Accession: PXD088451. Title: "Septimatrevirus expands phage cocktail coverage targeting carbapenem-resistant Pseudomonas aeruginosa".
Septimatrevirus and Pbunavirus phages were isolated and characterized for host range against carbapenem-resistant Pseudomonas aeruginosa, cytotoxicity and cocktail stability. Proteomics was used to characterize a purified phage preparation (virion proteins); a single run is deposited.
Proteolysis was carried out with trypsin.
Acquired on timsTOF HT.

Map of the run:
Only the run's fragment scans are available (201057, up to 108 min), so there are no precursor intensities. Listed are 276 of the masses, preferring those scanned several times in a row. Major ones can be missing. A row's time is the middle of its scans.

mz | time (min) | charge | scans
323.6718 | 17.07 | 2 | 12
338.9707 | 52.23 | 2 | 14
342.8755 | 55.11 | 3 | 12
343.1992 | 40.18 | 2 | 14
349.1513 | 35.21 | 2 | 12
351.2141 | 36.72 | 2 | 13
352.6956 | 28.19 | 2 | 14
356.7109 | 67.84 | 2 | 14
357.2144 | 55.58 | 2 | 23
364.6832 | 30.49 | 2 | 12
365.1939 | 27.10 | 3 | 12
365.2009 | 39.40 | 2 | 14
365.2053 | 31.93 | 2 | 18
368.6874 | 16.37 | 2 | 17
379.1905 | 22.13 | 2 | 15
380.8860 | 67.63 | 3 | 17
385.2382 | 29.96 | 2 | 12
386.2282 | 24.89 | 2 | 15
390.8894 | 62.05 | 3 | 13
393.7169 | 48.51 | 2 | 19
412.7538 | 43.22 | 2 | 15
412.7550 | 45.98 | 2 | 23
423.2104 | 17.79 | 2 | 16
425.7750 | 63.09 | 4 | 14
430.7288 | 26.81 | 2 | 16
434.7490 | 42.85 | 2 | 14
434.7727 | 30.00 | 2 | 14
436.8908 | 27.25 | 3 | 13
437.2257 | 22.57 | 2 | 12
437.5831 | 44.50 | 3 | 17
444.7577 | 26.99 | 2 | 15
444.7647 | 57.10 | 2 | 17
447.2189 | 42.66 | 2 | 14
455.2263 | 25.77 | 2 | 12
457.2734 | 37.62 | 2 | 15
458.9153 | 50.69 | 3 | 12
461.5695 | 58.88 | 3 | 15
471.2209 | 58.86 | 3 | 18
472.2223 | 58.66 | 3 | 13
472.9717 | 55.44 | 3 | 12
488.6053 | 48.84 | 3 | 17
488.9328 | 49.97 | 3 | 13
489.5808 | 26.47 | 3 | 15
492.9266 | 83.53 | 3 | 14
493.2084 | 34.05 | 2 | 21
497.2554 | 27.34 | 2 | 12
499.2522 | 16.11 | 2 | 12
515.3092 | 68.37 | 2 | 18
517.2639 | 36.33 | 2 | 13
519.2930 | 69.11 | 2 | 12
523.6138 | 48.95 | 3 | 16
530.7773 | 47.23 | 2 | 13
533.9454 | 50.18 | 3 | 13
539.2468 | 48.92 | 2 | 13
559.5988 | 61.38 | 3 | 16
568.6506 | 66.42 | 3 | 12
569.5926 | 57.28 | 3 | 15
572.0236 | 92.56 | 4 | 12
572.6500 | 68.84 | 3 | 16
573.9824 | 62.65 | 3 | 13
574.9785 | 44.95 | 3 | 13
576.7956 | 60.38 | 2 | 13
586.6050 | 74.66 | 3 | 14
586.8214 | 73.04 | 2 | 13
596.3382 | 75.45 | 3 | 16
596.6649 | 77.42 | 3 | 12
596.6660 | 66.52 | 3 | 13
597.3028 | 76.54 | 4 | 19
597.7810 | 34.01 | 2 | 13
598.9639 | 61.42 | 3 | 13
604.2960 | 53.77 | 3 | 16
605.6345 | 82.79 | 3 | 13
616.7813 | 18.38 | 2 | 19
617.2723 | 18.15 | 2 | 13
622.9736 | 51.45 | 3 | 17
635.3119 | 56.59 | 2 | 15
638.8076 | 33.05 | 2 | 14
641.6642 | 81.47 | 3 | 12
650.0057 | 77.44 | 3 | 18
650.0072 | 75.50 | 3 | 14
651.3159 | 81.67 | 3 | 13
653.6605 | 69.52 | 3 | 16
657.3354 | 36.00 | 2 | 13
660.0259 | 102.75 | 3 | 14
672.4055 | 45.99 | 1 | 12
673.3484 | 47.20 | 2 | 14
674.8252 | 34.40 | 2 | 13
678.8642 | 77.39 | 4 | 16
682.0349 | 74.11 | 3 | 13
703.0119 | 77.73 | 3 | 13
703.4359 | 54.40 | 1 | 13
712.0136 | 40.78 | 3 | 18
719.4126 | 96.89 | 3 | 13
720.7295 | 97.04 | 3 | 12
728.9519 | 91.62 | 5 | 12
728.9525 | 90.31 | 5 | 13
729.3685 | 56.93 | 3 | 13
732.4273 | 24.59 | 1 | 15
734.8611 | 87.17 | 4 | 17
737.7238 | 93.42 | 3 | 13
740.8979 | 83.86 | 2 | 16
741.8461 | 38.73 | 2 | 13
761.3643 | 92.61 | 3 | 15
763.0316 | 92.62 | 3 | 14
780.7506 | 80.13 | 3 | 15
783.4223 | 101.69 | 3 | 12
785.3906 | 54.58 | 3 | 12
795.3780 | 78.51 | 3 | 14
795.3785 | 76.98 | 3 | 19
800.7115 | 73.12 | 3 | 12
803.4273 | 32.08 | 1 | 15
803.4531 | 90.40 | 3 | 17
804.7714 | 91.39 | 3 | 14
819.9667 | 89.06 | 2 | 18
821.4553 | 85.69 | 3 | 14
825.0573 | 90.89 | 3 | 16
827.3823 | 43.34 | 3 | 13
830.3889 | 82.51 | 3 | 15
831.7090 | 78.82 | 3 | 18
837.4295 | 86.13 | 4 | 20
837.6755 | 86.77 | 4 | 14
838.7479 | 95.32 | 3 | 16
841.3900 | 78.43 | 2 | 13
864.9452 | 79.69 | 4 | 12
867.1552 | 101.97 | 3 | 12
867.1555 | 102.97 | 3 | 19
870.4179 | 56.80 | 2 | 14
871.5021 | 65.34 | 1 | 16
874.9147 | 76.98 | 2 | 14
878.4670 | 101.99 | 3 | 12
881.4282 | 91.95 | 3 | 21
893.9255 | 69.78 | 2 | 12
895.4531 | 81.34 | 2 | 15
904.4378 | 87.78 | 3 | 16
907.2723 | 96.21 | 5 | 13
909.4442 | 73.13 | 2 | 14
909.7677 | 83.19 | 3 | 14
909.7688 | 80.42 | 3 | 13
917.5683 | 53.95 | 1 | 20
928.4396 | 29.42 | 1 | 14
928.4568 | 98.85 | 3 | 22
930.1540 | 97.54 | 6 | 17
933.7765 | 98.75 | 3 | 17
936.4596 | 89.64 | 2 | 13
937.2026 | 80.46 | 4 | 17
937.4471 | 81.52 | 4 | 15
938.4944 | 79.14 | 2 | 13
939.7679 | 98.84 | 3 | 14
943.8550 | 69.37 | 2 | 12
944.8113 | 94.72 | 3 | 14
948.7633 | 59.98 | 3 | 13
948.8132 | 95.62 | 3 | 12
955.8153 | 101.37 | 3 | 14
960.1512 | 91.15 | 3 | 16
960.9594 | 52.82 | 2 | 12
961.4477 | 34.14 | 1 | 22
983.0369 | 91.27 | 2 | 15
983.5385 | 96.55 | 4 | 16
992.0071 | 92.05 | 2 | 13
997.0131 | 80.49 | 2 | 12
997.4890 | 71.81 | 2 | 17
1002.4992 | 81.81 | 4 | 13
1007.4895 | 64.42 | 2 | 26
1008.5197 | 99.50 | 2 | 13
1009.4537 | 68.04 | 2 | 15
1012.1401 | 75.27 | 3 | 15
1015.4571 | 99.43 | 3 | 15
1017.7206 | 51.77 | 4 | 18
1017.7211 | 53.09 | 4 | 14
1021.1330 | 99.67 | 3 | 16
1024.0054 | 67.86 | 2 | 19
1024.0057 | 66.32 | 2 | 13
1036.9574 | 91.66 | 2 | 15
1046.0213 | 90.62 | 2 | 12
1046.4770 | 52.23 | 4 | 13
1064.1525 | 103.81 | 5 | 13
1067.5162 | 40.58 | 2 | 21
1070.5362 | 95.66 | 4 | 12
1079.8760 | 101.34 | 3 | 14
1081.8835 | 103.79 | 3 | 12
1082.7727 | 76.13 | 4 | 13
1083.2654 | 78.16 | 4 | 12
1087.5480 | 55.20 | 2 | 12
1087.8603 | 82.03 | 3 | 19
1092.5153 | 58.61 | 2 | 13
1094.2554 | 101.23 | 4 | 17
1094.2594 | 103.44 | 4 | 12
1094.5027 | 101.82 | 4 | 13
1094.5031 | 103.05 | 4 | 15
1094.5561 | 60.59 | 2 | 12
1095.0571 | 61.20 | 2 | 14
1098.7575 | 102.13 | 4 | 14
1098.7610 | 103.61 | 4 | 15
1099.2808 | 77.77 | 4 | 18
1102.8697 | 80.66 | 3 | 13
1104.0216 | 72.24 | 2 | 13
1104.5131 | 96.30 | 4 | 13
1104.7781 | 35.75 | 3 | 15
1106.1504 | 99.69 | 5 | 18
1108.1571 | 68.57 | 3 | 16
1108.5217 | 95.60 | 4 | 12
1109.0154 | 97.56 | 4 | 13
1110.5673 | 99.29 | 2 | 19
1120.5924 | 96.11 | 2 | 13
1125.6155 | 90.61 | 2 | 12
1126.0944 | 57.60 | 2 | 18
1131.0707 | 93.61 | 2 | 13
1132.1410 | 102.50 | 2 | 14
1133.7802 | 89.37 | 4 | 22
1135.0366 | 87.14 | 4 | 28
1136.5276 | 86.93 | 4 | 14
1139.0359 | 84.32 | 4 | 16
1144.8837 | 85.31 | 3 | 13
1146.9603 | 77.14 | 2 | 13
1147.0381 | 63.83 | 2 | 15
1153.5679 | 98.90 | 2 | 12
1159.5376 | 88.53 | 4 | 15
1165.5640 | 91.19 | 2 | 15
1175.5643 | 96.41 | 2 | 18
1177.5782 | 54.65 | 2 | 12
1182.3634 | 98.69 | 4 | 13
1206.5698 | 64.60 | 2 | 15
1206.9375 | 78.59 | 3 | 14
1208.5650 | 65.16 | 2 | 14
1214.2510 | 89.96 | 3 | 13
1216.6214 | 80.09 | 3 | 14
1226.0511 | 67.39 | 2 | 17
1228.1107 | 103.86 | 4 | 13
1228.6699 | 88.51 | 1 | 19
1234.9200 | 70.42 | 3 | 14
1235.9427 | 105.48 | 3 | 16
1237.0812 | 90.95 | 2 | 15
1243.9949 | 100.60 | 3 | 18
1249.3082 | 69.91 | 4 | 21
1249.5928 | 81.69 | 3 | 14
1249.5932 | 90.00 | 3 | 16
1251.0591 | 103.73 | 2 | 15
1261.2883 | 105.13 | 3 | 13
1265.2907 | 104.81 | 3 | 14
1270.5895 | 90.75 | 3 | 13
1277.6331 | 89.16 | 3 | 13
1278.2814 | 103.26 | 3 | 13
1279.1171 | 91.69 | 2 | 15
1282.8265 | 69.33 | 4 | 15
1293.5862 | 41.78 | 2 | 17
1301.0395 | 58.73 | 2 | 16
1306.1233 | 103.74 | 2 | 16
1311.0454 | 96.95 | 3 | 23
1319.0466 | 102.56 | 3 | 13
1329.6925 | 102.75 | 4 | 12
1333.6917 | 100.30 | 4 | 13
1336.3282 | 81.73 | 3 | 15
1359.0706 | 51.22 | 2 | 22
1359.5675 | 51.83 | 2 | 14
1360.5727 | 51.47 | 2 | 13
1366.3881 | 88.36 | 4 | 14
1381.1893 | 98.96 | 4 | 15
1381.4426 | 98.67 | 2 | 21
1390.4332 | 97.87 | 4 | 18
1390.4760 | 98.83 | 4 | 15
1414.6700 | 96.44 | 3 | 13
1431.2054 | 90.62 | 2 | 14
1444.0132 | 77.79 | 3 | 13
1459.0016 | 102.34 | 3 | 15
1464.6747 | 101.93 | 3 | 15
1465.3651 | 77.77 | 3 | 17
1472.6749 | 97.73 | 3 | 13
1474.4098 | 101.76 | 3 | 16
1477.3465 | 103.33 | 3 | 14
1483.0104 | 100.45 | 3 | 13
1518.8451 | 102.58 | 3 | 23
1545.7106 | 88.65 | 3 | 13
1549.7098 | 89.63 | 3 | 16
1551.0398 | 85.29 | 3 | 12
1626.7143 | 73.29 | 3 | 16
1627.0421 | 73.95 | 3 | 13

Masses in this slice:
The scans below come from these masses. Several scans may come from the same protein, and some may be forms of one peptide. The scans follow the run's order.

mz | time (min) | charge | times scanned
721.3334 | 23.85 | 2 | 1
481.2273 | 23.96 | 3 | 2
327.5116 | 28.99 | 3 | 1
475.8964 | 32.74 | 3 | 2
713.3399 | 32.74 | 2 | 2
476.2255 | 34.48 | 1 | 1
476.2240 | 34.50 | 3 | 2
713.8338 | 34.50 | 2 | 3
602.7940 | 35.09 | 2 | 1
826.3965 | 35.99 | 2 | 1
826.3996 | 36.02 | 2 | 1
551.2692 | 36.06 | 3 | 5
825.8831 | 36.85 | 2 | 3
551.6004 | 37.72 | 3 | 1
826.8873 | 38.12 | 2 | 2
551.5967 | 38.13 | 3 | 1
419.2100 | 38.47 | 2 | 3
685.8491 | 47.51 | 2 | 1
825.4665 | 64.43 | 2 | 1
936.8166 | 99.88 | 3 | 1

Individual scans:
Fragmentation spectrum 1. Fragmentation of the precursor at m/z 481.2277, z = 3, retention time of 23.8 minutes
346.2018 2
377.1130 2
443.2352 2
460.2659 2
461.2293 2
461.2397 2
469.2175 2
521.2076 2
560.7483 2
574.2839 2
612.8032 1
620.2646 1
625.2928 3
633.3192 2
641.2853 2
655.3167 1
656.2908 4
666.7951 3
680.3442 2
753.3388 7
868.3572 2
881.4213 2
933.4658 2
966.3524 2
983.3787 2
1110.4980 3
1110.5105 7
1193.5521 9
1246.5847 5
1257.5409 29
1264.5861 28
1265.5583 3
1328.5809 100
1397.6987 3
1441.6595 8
Proposed sequence: IAM[+15.9949]NDKEYDQAK - 99%
Interpreted peaks: y3 346.2018, int. M[+15.9949]ND 377.1130, y4 461.2397, y10-H2O(2+) 620.2646, y11-NH3(2+) 656.2908, y6 753.3388, y7 881.4213, y9 1110.5105, y10 1257.5409, y11-CH4SO 1264.5861, y11 1328.5809, prec 1441.6595

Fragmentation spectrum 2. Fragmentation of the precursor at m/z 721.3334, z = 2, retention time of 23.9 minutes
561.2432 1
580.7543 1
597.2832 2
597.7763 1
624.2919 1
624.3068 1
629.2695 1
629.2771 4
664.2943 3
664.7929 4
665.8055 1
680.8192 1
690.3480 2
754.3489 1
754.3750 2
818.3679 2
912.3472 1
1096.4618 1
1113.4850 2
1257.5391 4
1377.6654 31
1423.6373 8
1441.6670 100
Proposed sequence: IAM[+15.9949]NDKEYDQAK - 90%
Interpreted peaks: b5 561.2432, y5 624.2919, y10(2+) 629.2771, y11(2+) 664.7929, b7-CH4SO 754.3750, b7 818.3679, b9 1096.4618, y10 1257.5391, prec 1441.6670

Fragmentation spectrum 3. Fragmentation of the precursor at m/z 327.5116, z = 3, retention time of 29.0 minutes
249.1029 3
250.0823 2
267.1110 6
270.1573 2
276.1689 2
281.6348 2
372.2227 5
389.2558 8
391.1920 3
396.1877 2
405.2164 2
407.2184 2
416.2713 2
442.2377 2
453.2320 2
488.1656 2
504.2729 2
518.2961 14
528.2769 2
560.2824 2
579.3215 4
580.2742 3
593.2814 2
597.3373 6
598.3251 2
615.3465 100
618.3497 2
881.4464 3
Proposed sequence: VEHPELTR - 99%
Interpreted peaks: int. EH 267.1110, y2 276.1689, y3-NH3 372.2227, y3 389.2558, y4 518.2961, y5-H2O 597.3373, y5-NH3 598.3251, y5 615.3465, y7 881.4464

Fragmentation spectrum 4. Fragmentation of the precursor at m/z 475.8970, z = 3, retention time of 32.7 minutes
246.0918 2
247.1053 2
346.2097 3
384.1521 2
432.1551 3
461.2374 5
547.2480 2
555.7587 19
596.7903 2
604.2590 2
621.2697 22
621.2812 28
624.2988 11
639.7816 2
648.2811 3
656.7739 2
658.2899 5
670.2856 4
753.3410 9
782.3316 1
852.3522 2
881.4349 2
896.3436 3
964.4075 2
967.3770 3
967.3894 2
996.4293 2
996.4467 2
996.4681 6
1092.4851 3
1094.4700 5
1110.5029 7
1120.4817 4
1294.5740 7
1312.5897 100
Compared with scan 1, the neutral mass is about 15.99 Da lighter. The peaks in common include scan 1's y3, y4, y6, y7 and y9. Shifted by that mass: that scan's y11 to 1312.5897.
Proposed sequence: IAMNDKEYDQAK - 99%
Interpreted peaks: int. MN 246.0918, y3 346.2097, int. AMND 432.1551, y4 461.2374, y9-NH3(2+) 547.2480, y9(2+) 555.7587, y10(2+) 621.2812, y5 624.2988, y11-NH3(2+) 648.2811, y6 753.3410, y7 881.4349, y8 996.4681, y9-H2O 1092.4851, y9 1110.5029, y11-H2O 1294.5740, y11 1312.5897

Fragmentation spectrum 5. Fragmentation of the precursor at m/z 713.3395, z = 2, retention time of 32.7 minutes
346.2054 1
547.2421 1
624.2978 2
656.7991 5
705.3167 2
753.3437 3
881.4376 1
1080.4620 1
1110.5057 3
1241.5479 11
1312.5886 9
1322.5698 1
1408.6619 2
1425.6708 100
The same neutral mass as scan 4, in a different charge state and at about the same time. Recurring here: scan 4's y3, y5, y6, y7, y9 and y11.
Proposed sequence: IAMNDKEYDQAK - 99%
Interpreted peaks: y3 346.2054, y9-NH3(2+) 547.2421, y5 624.2978, y11(2+) 656.7991, y6 753.3437, y7 881.4376, b9 1080.4620, y9 1110.5057, y10 1241.5479, y11 1312.5886, prec 1425.6708

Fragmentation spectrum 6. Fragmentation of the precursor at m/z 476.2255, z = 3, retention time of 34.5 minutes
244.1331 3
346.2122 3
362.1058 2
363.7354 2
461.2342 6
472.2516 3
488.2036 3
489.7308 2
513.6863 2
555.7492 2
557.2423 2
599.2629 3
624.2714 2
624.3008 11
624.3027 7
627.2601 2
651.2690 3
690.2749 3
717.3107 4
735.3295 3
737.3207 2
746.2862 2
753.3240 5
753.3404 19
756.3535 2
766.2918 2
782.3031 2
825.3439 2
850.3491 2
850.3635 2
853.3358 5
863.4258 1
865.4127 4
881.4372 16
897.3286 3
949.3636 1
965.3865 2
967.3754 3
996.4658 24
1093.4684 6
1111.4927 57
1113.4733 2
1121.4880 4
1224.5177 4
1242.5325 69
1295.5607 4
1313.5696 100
Compared with scan 4, the neutral mass is about 0.99 Da heavier. Shared peaks include that scan's y3, y4, y5, y6, y7 and y8. Shifted by that mass: scan 4's y9 to 1111.4927, y11 to 1313.5696.
Proposed sequence: IAMN[+0.9840]DKEYDQAK - 95%
Interpreted peaks: y3 346.2122, y4 461.2342, y8-H2O(2+) 489.7308, y5 624.3008, y6-H2O 735.3295, y6 753.3404, y7-H2O 863.4258, y7 881.4372, y8 996.4658, y9 1111.4927, y10-H2O 1224.5177, y10 1242.5325, y11-H2O 1295.5607, y11 1313.5696

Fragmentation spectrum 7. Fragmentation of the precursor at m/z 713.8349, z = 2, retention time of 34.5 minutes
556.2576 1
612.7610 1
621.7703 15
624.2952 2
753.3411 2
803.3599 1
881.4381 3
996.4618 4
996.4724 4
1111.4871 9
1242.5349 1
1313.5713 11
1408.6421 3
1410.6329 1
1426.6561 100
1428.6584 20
The same neutral mass as scan 6, at another charge and at about the same time. The peaks in common include that scan's y5, y6, y7, y8, y9, y10 and y11.
Proposed sequence: IAMN[+0.9840]DKEYDQAK - 99%
Interpreted peaks: y10-H2O(2+) 612.7610, y10(2+) 621.7703, y5 624.2952, y6 753.3411, b7 803.3599, y7 881.4381, y8 996.4618, y9 1111.4871, y10 1242.5349, y11 1313.5713, prec 1426.6561

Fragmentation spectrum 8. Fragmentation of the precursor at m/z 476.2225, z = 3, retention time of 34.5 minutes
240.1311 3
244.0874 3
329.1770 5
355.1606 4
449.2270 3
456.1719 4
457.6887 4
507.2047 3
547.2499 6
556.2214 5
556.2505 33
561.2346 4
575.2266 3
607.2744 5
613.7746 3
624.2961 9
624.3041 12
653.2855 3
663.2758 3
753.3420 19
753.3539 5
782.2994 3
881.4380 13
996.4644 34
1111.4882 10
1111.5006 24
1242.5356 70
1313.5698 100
The same precursor as scan 6 and at about the same time. The peaks in common include that scan's y5, y6, y7, y8, y9, y10 and y11.
Proposed sequence: IAMN[+0.9840]DKEYDQAK - 99%
Interpreted peaks: y9-H2O(2+) 547.2499, y9(2+) 556.2505, y5-NH3 607.2744, y5 624.2961, y6 753.3420, y7 881.4380, y8 996.4644, y9 1111.4882, y10 1242.5356, y11 1313.5698

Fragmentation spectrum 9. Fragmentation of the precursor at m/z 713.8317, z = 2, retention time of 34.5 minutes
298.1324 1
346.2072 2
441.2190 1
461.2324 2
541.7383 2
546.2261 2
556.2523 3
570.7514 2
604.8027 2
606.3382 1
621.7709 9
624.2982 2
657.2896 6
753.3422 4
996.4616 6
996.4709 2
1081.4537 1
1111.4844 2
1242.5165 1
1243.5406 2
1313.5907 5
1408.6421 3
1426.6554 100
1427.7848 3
The same neutral mass as scan 8, in a different charge state and at about the same time. Shared peaks include scan 8's y5, y6, y8, y9, y9(2+), y10 and y11.
Proposed sequence: IAMN[+0.9840]DKEYDQAK - 99%
Interpreted peaks: y3 346.2072, y7(2+) 441.2190, y4 461.2324, b5 546.2261, y9(2+) 556.2523, y10(2+) 621.7709, y5 624.2982, y11(2+) 657.2896, y6 753.3422, y8 996.4616, b9 1081.4537, y9 1111.4844, y10 1242.5165, y11 1313.5907, prec 1426.6554

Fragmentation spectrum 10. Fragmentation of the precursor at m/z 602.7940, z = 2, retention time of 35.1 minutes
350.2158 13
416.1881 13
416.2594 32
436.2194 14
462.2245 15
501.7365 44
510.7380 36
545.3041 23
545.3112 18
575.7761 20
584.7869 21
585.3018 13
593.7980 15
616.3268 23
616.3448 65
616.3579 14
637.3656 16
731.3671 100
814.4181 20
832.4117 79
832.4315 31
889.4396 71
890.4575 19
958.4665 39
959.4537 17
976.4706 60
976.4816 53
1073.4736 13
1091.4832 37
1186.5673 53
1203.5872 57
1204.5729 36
Proposed sequence: LDSGTDAEQLR - 99%
Interpreted peaks: y3 416.2594, y8-H2O(2+) 436.2194, y4 545.3041, prec-H2O(2+) 593.7980, y5 616.3448, y6 731.3671, y7-H2O 814.4181, y7 832.4117, y8 889.4396, y9-H2O 958.4665, y9-NH3 959.4537, y9 976.4706, y10-H2O 1073.4736, y10 1091.4832, prec 1204.5729

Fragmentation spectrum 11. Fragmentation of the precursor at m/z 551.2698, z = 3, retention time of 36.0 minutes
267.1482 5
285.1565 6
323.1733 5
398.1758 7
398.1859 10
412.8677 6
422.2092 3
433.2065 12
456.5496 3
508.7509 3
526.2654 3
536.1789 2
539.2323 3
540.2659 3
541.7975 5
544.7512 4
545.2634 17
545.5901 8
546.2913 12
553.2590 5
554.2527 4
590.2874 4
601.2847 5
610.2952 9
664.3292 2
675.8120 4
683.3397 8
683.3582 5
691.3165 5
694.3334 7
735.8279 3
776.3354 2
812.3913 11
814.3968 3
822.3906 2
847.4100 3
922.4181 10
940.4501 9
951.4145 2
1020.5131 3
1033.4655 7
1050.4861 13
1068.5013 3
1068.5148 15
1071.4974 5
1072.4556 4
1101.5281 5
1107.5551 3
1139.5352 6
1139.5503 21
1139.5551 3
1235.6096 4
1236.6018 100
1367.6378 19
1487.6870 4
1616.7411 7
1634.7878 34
Proposed sequence: QGVMPAQQEHLGNDK - 99%
Interpreted peaks: b3-H2O 267.1482, b3 285.1565, b4-H2O 398.1859, y4 433.2065, y12(3+) 456.5496, b10-H2O(2+) 544.7512, prec-H2O(3+) 545.2634, prec-NH3(3+) 545.5901, y5 546.2913, b11-H2O(2+) 601.2847, b11(2+) 610.2952, y12-NH3(2+) 675.8120, y6 683.3397, int. PAQQEH 691.3165, b7-H2O 694.3334, y7 812.3913, b8-H2O 822.3906, y8 940.4501, y9-H2O 1050.4861, y9 1068.5013, y10 1139.5503, y11 1236.6018, y12 1367.6378, b14-H2O 1487.6870

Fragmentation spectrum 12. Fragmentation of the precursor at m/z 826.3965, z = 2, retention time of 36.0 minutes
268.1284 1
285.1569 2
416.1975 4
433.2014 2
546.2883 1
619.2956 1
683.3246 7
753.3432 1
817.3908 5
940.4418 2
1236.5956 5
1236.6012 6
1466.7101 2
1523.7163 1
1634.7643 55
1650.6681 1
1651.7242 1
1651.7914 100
Same neutral mass as scan 11, at another charge and at about the same time. Shared peaks include that scan's b3, y4, y5, y8 and y11.
Proposed sequence: QGVMPAQQEHLGNDK - 90%
Interpreted peaks: b3-NH3 268.1284, b3 285.1569, b4 416.1975, y4 433.2014, y5 546.2883, b14(2+) 753.3432, prec-H2O(2+) 817.3908, y8 940.4418, y11 1236.5956, y13 1466.7101, y14 1523.7163, prec 1651.7914

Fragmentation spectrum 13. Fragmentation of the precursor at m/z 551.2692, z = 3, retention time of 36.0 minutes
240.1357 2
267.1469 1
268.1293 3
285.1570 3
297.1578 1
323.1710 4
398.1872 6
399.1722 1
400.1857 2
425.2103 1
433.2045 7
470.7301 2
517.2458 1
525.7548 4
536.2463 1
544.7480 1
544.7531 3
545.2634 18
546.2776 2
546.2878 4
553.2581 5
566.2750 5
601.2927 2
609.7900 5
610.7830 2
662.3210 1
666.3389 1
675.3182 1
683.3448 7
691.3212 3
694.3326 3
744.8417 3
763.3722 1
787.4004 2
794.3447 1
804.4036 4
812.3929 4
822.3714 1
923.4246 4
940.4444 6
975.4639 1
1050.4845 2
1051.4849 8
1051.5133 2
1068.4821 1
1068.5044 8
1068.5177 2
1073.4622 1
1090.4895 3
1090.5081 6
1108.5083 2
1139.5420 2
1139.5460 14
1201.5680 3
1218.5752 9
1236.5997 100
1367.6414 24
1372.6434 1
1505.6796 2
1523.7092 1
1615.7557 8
Same precursor as scan 11 and at about the same time. The peaks in common include scan 11's y5, y6, y7, y8, y9, y10, y11 and y12.
Proposed sequence: QGVMPAQQEHLGNDK - 99%
Interpreted peaks: b3-H2O 267.1469, b3-NH3 268.1293, b3 285.1570, int. PAQ 297.1578, b4-H2O 398.1872, b4-NH3 399.1722, int. LGND 400.1857, y4 433.2045, y8(2+) 470.7301, y9-H2O(2+) 525.7548, b10-H2O(2+) 544.7531, prec-H2O(3+) 545.2634, y5 546.2878, b6-H2O 566.2750, b11-H2O(2+) 601.2927, y11-H2O(2+) 609.7900, y12-H2O(2+) 675.3182, y6 683.3448, b7-H2O 694.3326, b14-NH3(2+) 744.8417, y7 812.3929, y8-NH3 923.4246, y8 940.4444, y9-H2O 1050.4845, y9-NH3 1051.4849, y9 1068.5044, y10 1139.5420, b11-H2O 1201.5680, y11-H2O 1218.5752, y11 1236.5997, y12 1367.6414, b13-H2O 1372.6434, b14 1505.6796, y14 1523.7092

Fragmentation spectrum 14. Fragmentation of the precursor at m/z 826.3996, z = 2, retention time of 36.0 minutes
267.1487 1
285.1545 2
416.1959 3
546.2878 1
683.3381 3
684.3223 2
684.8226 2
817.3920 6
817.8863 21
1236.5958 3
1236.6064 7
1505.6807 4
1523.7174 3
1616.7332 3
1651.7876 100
The same neutral mass as scan 13, at another charge and at about the same time. Shared peaks include scan 13's b3, b14, y5, y11 and y14.
Proposed sequence: QGVMPAQQEHLGNDK - 90%
Interpreted peaks: b3 285.1545, b4 416.1959, y5 546.2878, y12(2+) 684.3223, y12(2+) iso1 684.8226, prec-H2O(2+) 817.3920, prec-NH3(2+) 817.8863, y11 1236.5958, b14 1505.6807, y14 1523.7174, prec 1651.7876

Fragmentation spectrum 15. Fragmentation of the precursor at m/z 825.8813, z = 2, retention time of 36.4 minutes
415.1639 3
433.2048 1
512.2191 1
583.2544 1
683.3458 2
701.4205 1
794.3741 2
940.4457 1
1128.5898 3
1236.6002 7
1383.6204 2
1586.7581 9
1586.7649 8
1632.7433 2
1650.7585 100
Against scan 12, this peptide measures about 1.03 Da lighter. Recurring here: that scan's y4, y8 and y11. Moved by the same mass: that scan's b4 to 415.1639.
Proposed sequence: [-17.0265]-QGVM[+15.9949]PAQQEHLGNDK - 90%
Interpreted peaks: b4 415.1639, y4 433.2048, b5 512.2191, b6 583.2544, y6 683.3458, y7-H2O 794.3741, y8 940.4457, y11 1236.6002, y12 1383.6204, prec 1650.7585

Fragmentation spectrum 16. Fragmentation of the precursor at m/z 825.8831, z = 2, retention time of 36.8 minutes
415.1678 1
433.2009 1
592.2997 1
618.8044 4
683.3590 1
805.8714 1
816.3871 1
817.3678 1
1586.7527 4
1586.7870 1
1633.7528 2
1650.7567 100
The same precursor as scan 15 and at about the same time. The peaks in common include that scan's b4, y4 and y6.
Proposed sequence: [-17.0265]-QGVM[+15.9949]PAQQEHLGNDK - 60%
Interpreted peaks: b4 415.1678, y4 433.2009, y11(2+) 618.8044, y6 683.3590, prec-NH3(2+) 817.3678, prec 1650.7567

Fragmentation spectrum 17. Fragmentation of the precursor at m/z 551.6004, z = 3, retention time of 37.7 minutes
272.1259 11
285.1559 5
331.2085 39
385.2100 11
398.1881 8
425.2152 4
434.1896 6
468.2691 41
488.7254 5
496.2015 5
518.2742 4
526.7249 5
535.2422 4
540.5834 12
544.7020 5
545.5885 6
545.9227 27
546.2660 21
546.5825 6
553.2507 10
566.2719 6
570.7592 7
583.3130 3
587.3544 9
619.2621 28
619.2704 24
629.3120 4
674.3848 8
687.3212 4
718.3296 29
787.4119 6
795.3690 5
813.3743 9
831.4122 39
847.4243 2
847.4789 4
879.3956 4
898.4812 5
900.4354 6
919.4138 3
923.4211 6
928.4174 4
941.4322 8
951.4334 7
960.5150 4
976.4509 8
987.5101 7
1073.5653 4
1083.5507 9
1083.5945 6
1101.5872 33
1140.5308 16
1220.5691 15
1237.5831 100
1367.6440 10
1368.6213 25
Relative to scan 11, the neutral mass is about 0.99 Da heavier. Shared peaks include that scan's b3. Shifted by that mass: scan 11's y4 to 434.1896, y7 to 813.3743, y8 to 941.4322, y10 to 1140.5308, y11 to 1237.5831.
Proposed sequence: QGVMPAQQEHLGN[+0.9840]DK - 90%
Interpreted peaks: b3 285.1559, b4-H2O 398.1881, int. PAQQ 425.2152, y4 434.1896, prec-H2O(3+) 545.5885, prec-NH3(3+) 545.9227, b6-H2O 566.2719, b13-H2O(2+) 687.3212, y7-H2O 795.3690, y7 813.3743, y8-H2O 923.4211, y8 941.4322, b9-H2O 951.4334, y10 1140.5308, y11 1237.5831, y12 1368.6213

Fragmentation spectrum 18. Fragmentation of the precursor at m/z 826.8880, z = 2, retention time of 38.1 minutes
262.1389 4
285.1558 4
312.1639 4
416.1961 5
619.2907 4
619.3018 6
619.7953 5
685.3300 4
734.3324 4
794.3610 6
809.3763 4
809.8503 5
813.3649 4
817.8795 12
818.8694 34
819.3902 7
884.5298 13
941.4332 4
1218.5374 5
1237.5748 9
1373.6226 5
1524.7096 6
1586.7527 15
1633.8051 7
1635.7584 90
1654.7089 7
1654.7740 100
Same neutral mass as scan 17, in a different charge state and at about the same time. Shared peaks include that scan's b3, y7, y8 and y11.
Proposed sequence: QGVMPAQQEHLGN[+0.9840]DK - 90%
Interpreted peaks: y2 262.1389, b3 285.1558, b4 416.1961, y11(2+) 619.2907, y11(2+) iso1 619.7953, y7 813.3649, prec-H2O(2+) 817.8795, y8 941.4332, y11 1237.5748, b13-H2O 1373.6226, y14 1524.7096

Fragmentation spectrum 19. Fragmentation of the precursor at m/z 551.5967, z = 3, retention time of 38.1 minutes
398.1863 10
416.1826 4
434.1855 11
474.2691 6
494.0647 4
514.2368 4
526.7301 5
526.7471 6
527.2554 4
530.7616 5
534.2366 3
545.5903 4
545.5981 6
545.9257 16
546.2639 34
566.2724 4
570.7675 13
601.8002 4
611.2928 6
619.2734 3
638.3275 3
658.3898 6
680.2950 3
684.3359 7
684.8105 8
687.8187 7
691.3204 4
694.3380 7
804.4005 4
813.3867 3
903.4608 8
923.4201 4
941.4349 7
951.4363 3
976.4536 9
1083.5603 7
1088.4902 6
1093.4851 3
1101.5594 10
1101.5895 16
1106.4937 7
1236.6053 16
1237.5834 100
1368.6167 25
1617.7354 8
Same precursor as scan 17 and at about the same time. Recurring here: scan 17's y4, y7, y8, y11 and y12.
Proposed sequence: QGVMPAQQEHLGN[+0.9840]DK - 95%
Interpreted peaks: b4-H2O 398.1863, y4-H2O 416.1826, y4 434.1855, y9-NH3(2+) 526.7301, prec-H2O(3+) 545.5903, prec-NH3(3+) 545.9257, b6-H2O 566.2724, y10(2+) 570.7675, y6 684.3359, y12(2+) 684.8105, b13-NH3(2+) 687.8187, int. PAQQEH 691.3204, b7-H2O 694.3380, y7 813.3867, y8-H2O 923.4201, y8 941.4349, b9-H2O 951.4363, b10-H2O 1088.4902, b10 1106.4937, y11 1237.5834, y12 1368.6167

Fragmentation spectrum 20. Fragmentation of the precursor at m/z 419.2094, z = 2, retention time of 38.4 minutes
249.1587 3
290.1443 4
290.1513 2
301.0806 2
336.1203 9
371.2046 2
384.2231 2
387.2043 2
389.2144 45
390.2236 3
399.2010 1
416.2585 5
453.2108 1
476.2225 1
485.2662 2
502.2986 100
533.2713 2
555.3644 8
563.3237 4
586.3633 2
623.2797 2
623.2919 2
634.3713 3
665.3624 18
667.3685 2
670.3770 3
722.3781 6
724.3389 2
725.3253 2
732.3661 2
Proposed sequence: DGYLVDR - 99%
Interpreted peaks: y2 290.1443, b3 336.1203, y3-H2O 371.2046, y3 389.2144, y4-NH3 485.2662, y4 502.2986, y5 665.3624, y6 722.3781

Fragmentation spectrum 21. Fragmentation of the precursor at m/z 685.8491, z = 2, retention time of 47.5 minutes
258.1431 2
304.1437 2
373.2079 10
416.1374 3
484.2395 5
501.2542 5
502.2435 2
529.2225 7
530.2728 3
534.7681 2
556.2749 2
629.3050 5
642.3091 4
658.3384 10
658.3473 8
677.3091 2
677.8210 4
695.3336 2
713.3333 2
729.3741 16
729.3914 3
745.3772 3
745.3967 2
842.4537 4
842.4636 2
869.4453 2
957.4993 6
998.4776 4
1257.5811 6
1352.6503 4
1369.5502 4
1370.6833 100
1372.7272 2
Proposed sequence: LN[+0.9840]GQDLAGVEPEK - 95%
Interpreted peaks: a3 258.1431, y3 373.2079, int. N[+0.9840]GQD 416.1374, y4-H2O 484.2395, y4 502.2435, b5 529.2225, y10-NH3(2+) 534.7681, y12(2+) 629.3050, b6 642.3091, y6 658.3384, b7-H2O 695.3336, b7 713.3333, y7 729.3741, y8 842.4636, b9 869.4453, y9 957.4993, b10 998.4776, y12 1257.5811, prec 1370.6833

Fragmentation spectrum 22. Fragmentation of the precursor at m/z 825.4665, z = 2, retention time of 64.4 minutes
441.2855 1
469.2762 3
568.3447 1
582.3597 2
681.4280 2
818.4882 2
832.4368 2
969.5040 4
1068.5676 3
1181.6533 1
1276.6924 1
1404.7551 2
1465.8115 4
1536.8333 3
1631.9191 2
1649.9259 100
Proposed sequence: LAGGAVLVHETLDQVK - 99%
Interpreted peaks: b6 469.2762, b7 582.3597, b8 681.4280, b9 818.4882, y7 832.4368, y8 969.5040, y9 1068.5676, y10 1181.6533, b13 1276.6924, b14 1404.7551, y14 1465.8115, y15 1536.8333, prec 1649.9259

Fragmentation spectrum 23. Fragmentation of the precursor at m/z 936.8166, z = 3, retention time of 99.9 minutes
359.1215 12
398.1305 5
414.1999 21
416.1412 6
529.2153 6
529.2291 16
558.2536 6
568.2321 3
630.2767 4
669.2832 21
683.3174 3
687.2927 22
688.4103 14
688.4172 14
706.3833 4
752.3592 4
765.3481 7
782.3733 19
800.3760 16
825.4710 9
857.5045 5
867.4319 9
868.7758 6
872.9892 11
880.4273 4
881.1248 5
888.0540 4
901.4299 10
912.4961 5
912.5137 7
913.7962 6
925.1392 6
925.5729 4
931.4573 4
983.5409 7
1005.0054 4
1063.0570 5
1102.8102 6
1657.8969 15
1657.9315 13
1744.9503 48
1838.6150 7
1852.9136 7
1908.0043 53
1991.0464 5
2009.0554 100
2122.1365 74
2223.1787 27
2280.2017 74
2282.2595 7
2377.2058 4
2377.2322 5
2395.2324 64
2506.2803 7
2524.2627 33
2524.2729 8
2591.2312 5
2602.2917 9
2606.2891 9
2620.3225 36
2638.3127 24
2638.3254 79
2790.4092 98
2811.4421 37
Proposed sequence: AVNEDGTLTYSFVESLVASHPGFIVR - 99%
Interpreted peaks: int. NED 359.1215, b4 414.1999, int. NEDG 416.1412, b5 529.2291, b6-H2O 568.2321, b7-H2O 669.2832, b7 687.2927, y6 688.4172, y13(2+) 706.3833, b8-H2O 782.3733, b8 800.3760, y7 825.4710, y16(2+) 872.9892, b9 901.4299, y8 912.5137, y9 983.5409, y15 1657.8969, y16 1744.9503, y17 1908.0043, y18-H2O 1991.0464, y18 2009.0554, y19 2122.1365, y20 2223.1787, y21 2280.2017, y22-H2O 2377.2058, y22 2395.2324, y23-H2O 2506.2803, y23 2524.2729, y24-H2O 2620.3225, y24 2638.3127

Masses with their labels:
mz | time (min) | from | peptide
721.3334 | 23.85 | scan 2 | IAM[+15.9949]NDKEYDQAK
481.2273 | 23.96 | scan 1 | IAM[+15.9949]NDKEYDQAK
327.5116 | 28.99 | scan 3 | VEHPELTR
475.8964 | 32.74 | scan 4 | IAMNDKEYDQAK
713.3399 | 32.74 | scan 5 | IAMNDKEYDQAK
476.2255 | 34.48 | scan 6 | IAMN[+0.9840]DKEYDQAK
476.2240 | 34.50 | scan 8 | IAMN[+0.9840]DKEYDQAK
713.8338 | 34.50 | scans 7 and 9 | IAMN[+0.9840]DKEYDQAK
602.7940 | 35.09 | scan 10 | LDSGTDAEQLR
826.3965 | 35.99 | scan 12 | QGVMPAQQEHLGNDK
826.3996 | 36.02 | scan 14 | QGVMPAQQEHLGNDK
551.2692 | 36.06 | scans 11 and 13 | QGVMPAQQEHLGNDK
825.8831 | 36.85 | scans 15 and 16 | [-17.0265]-QGVM[+15.9949]PAQQEHLGNDK
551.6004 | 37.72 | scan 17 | QGVMPAQQEHLGN[+0.9840]DK
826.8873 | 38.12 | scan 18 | QGVMPAQQEHLGN[+0.9840]DK
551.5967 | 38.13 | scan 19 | QGVMPAQQEHLGN[+0.9840]DK
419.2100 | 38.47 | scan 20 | DGYLVDR
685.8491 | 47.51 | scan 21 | LN[+0.9840]GQDLAGVEPEK
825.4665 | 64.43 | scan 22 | LAGGAVLVHETLDQVK
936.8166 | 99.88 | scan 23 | AVNEDGTLTYSFVESLVASHPGFIVR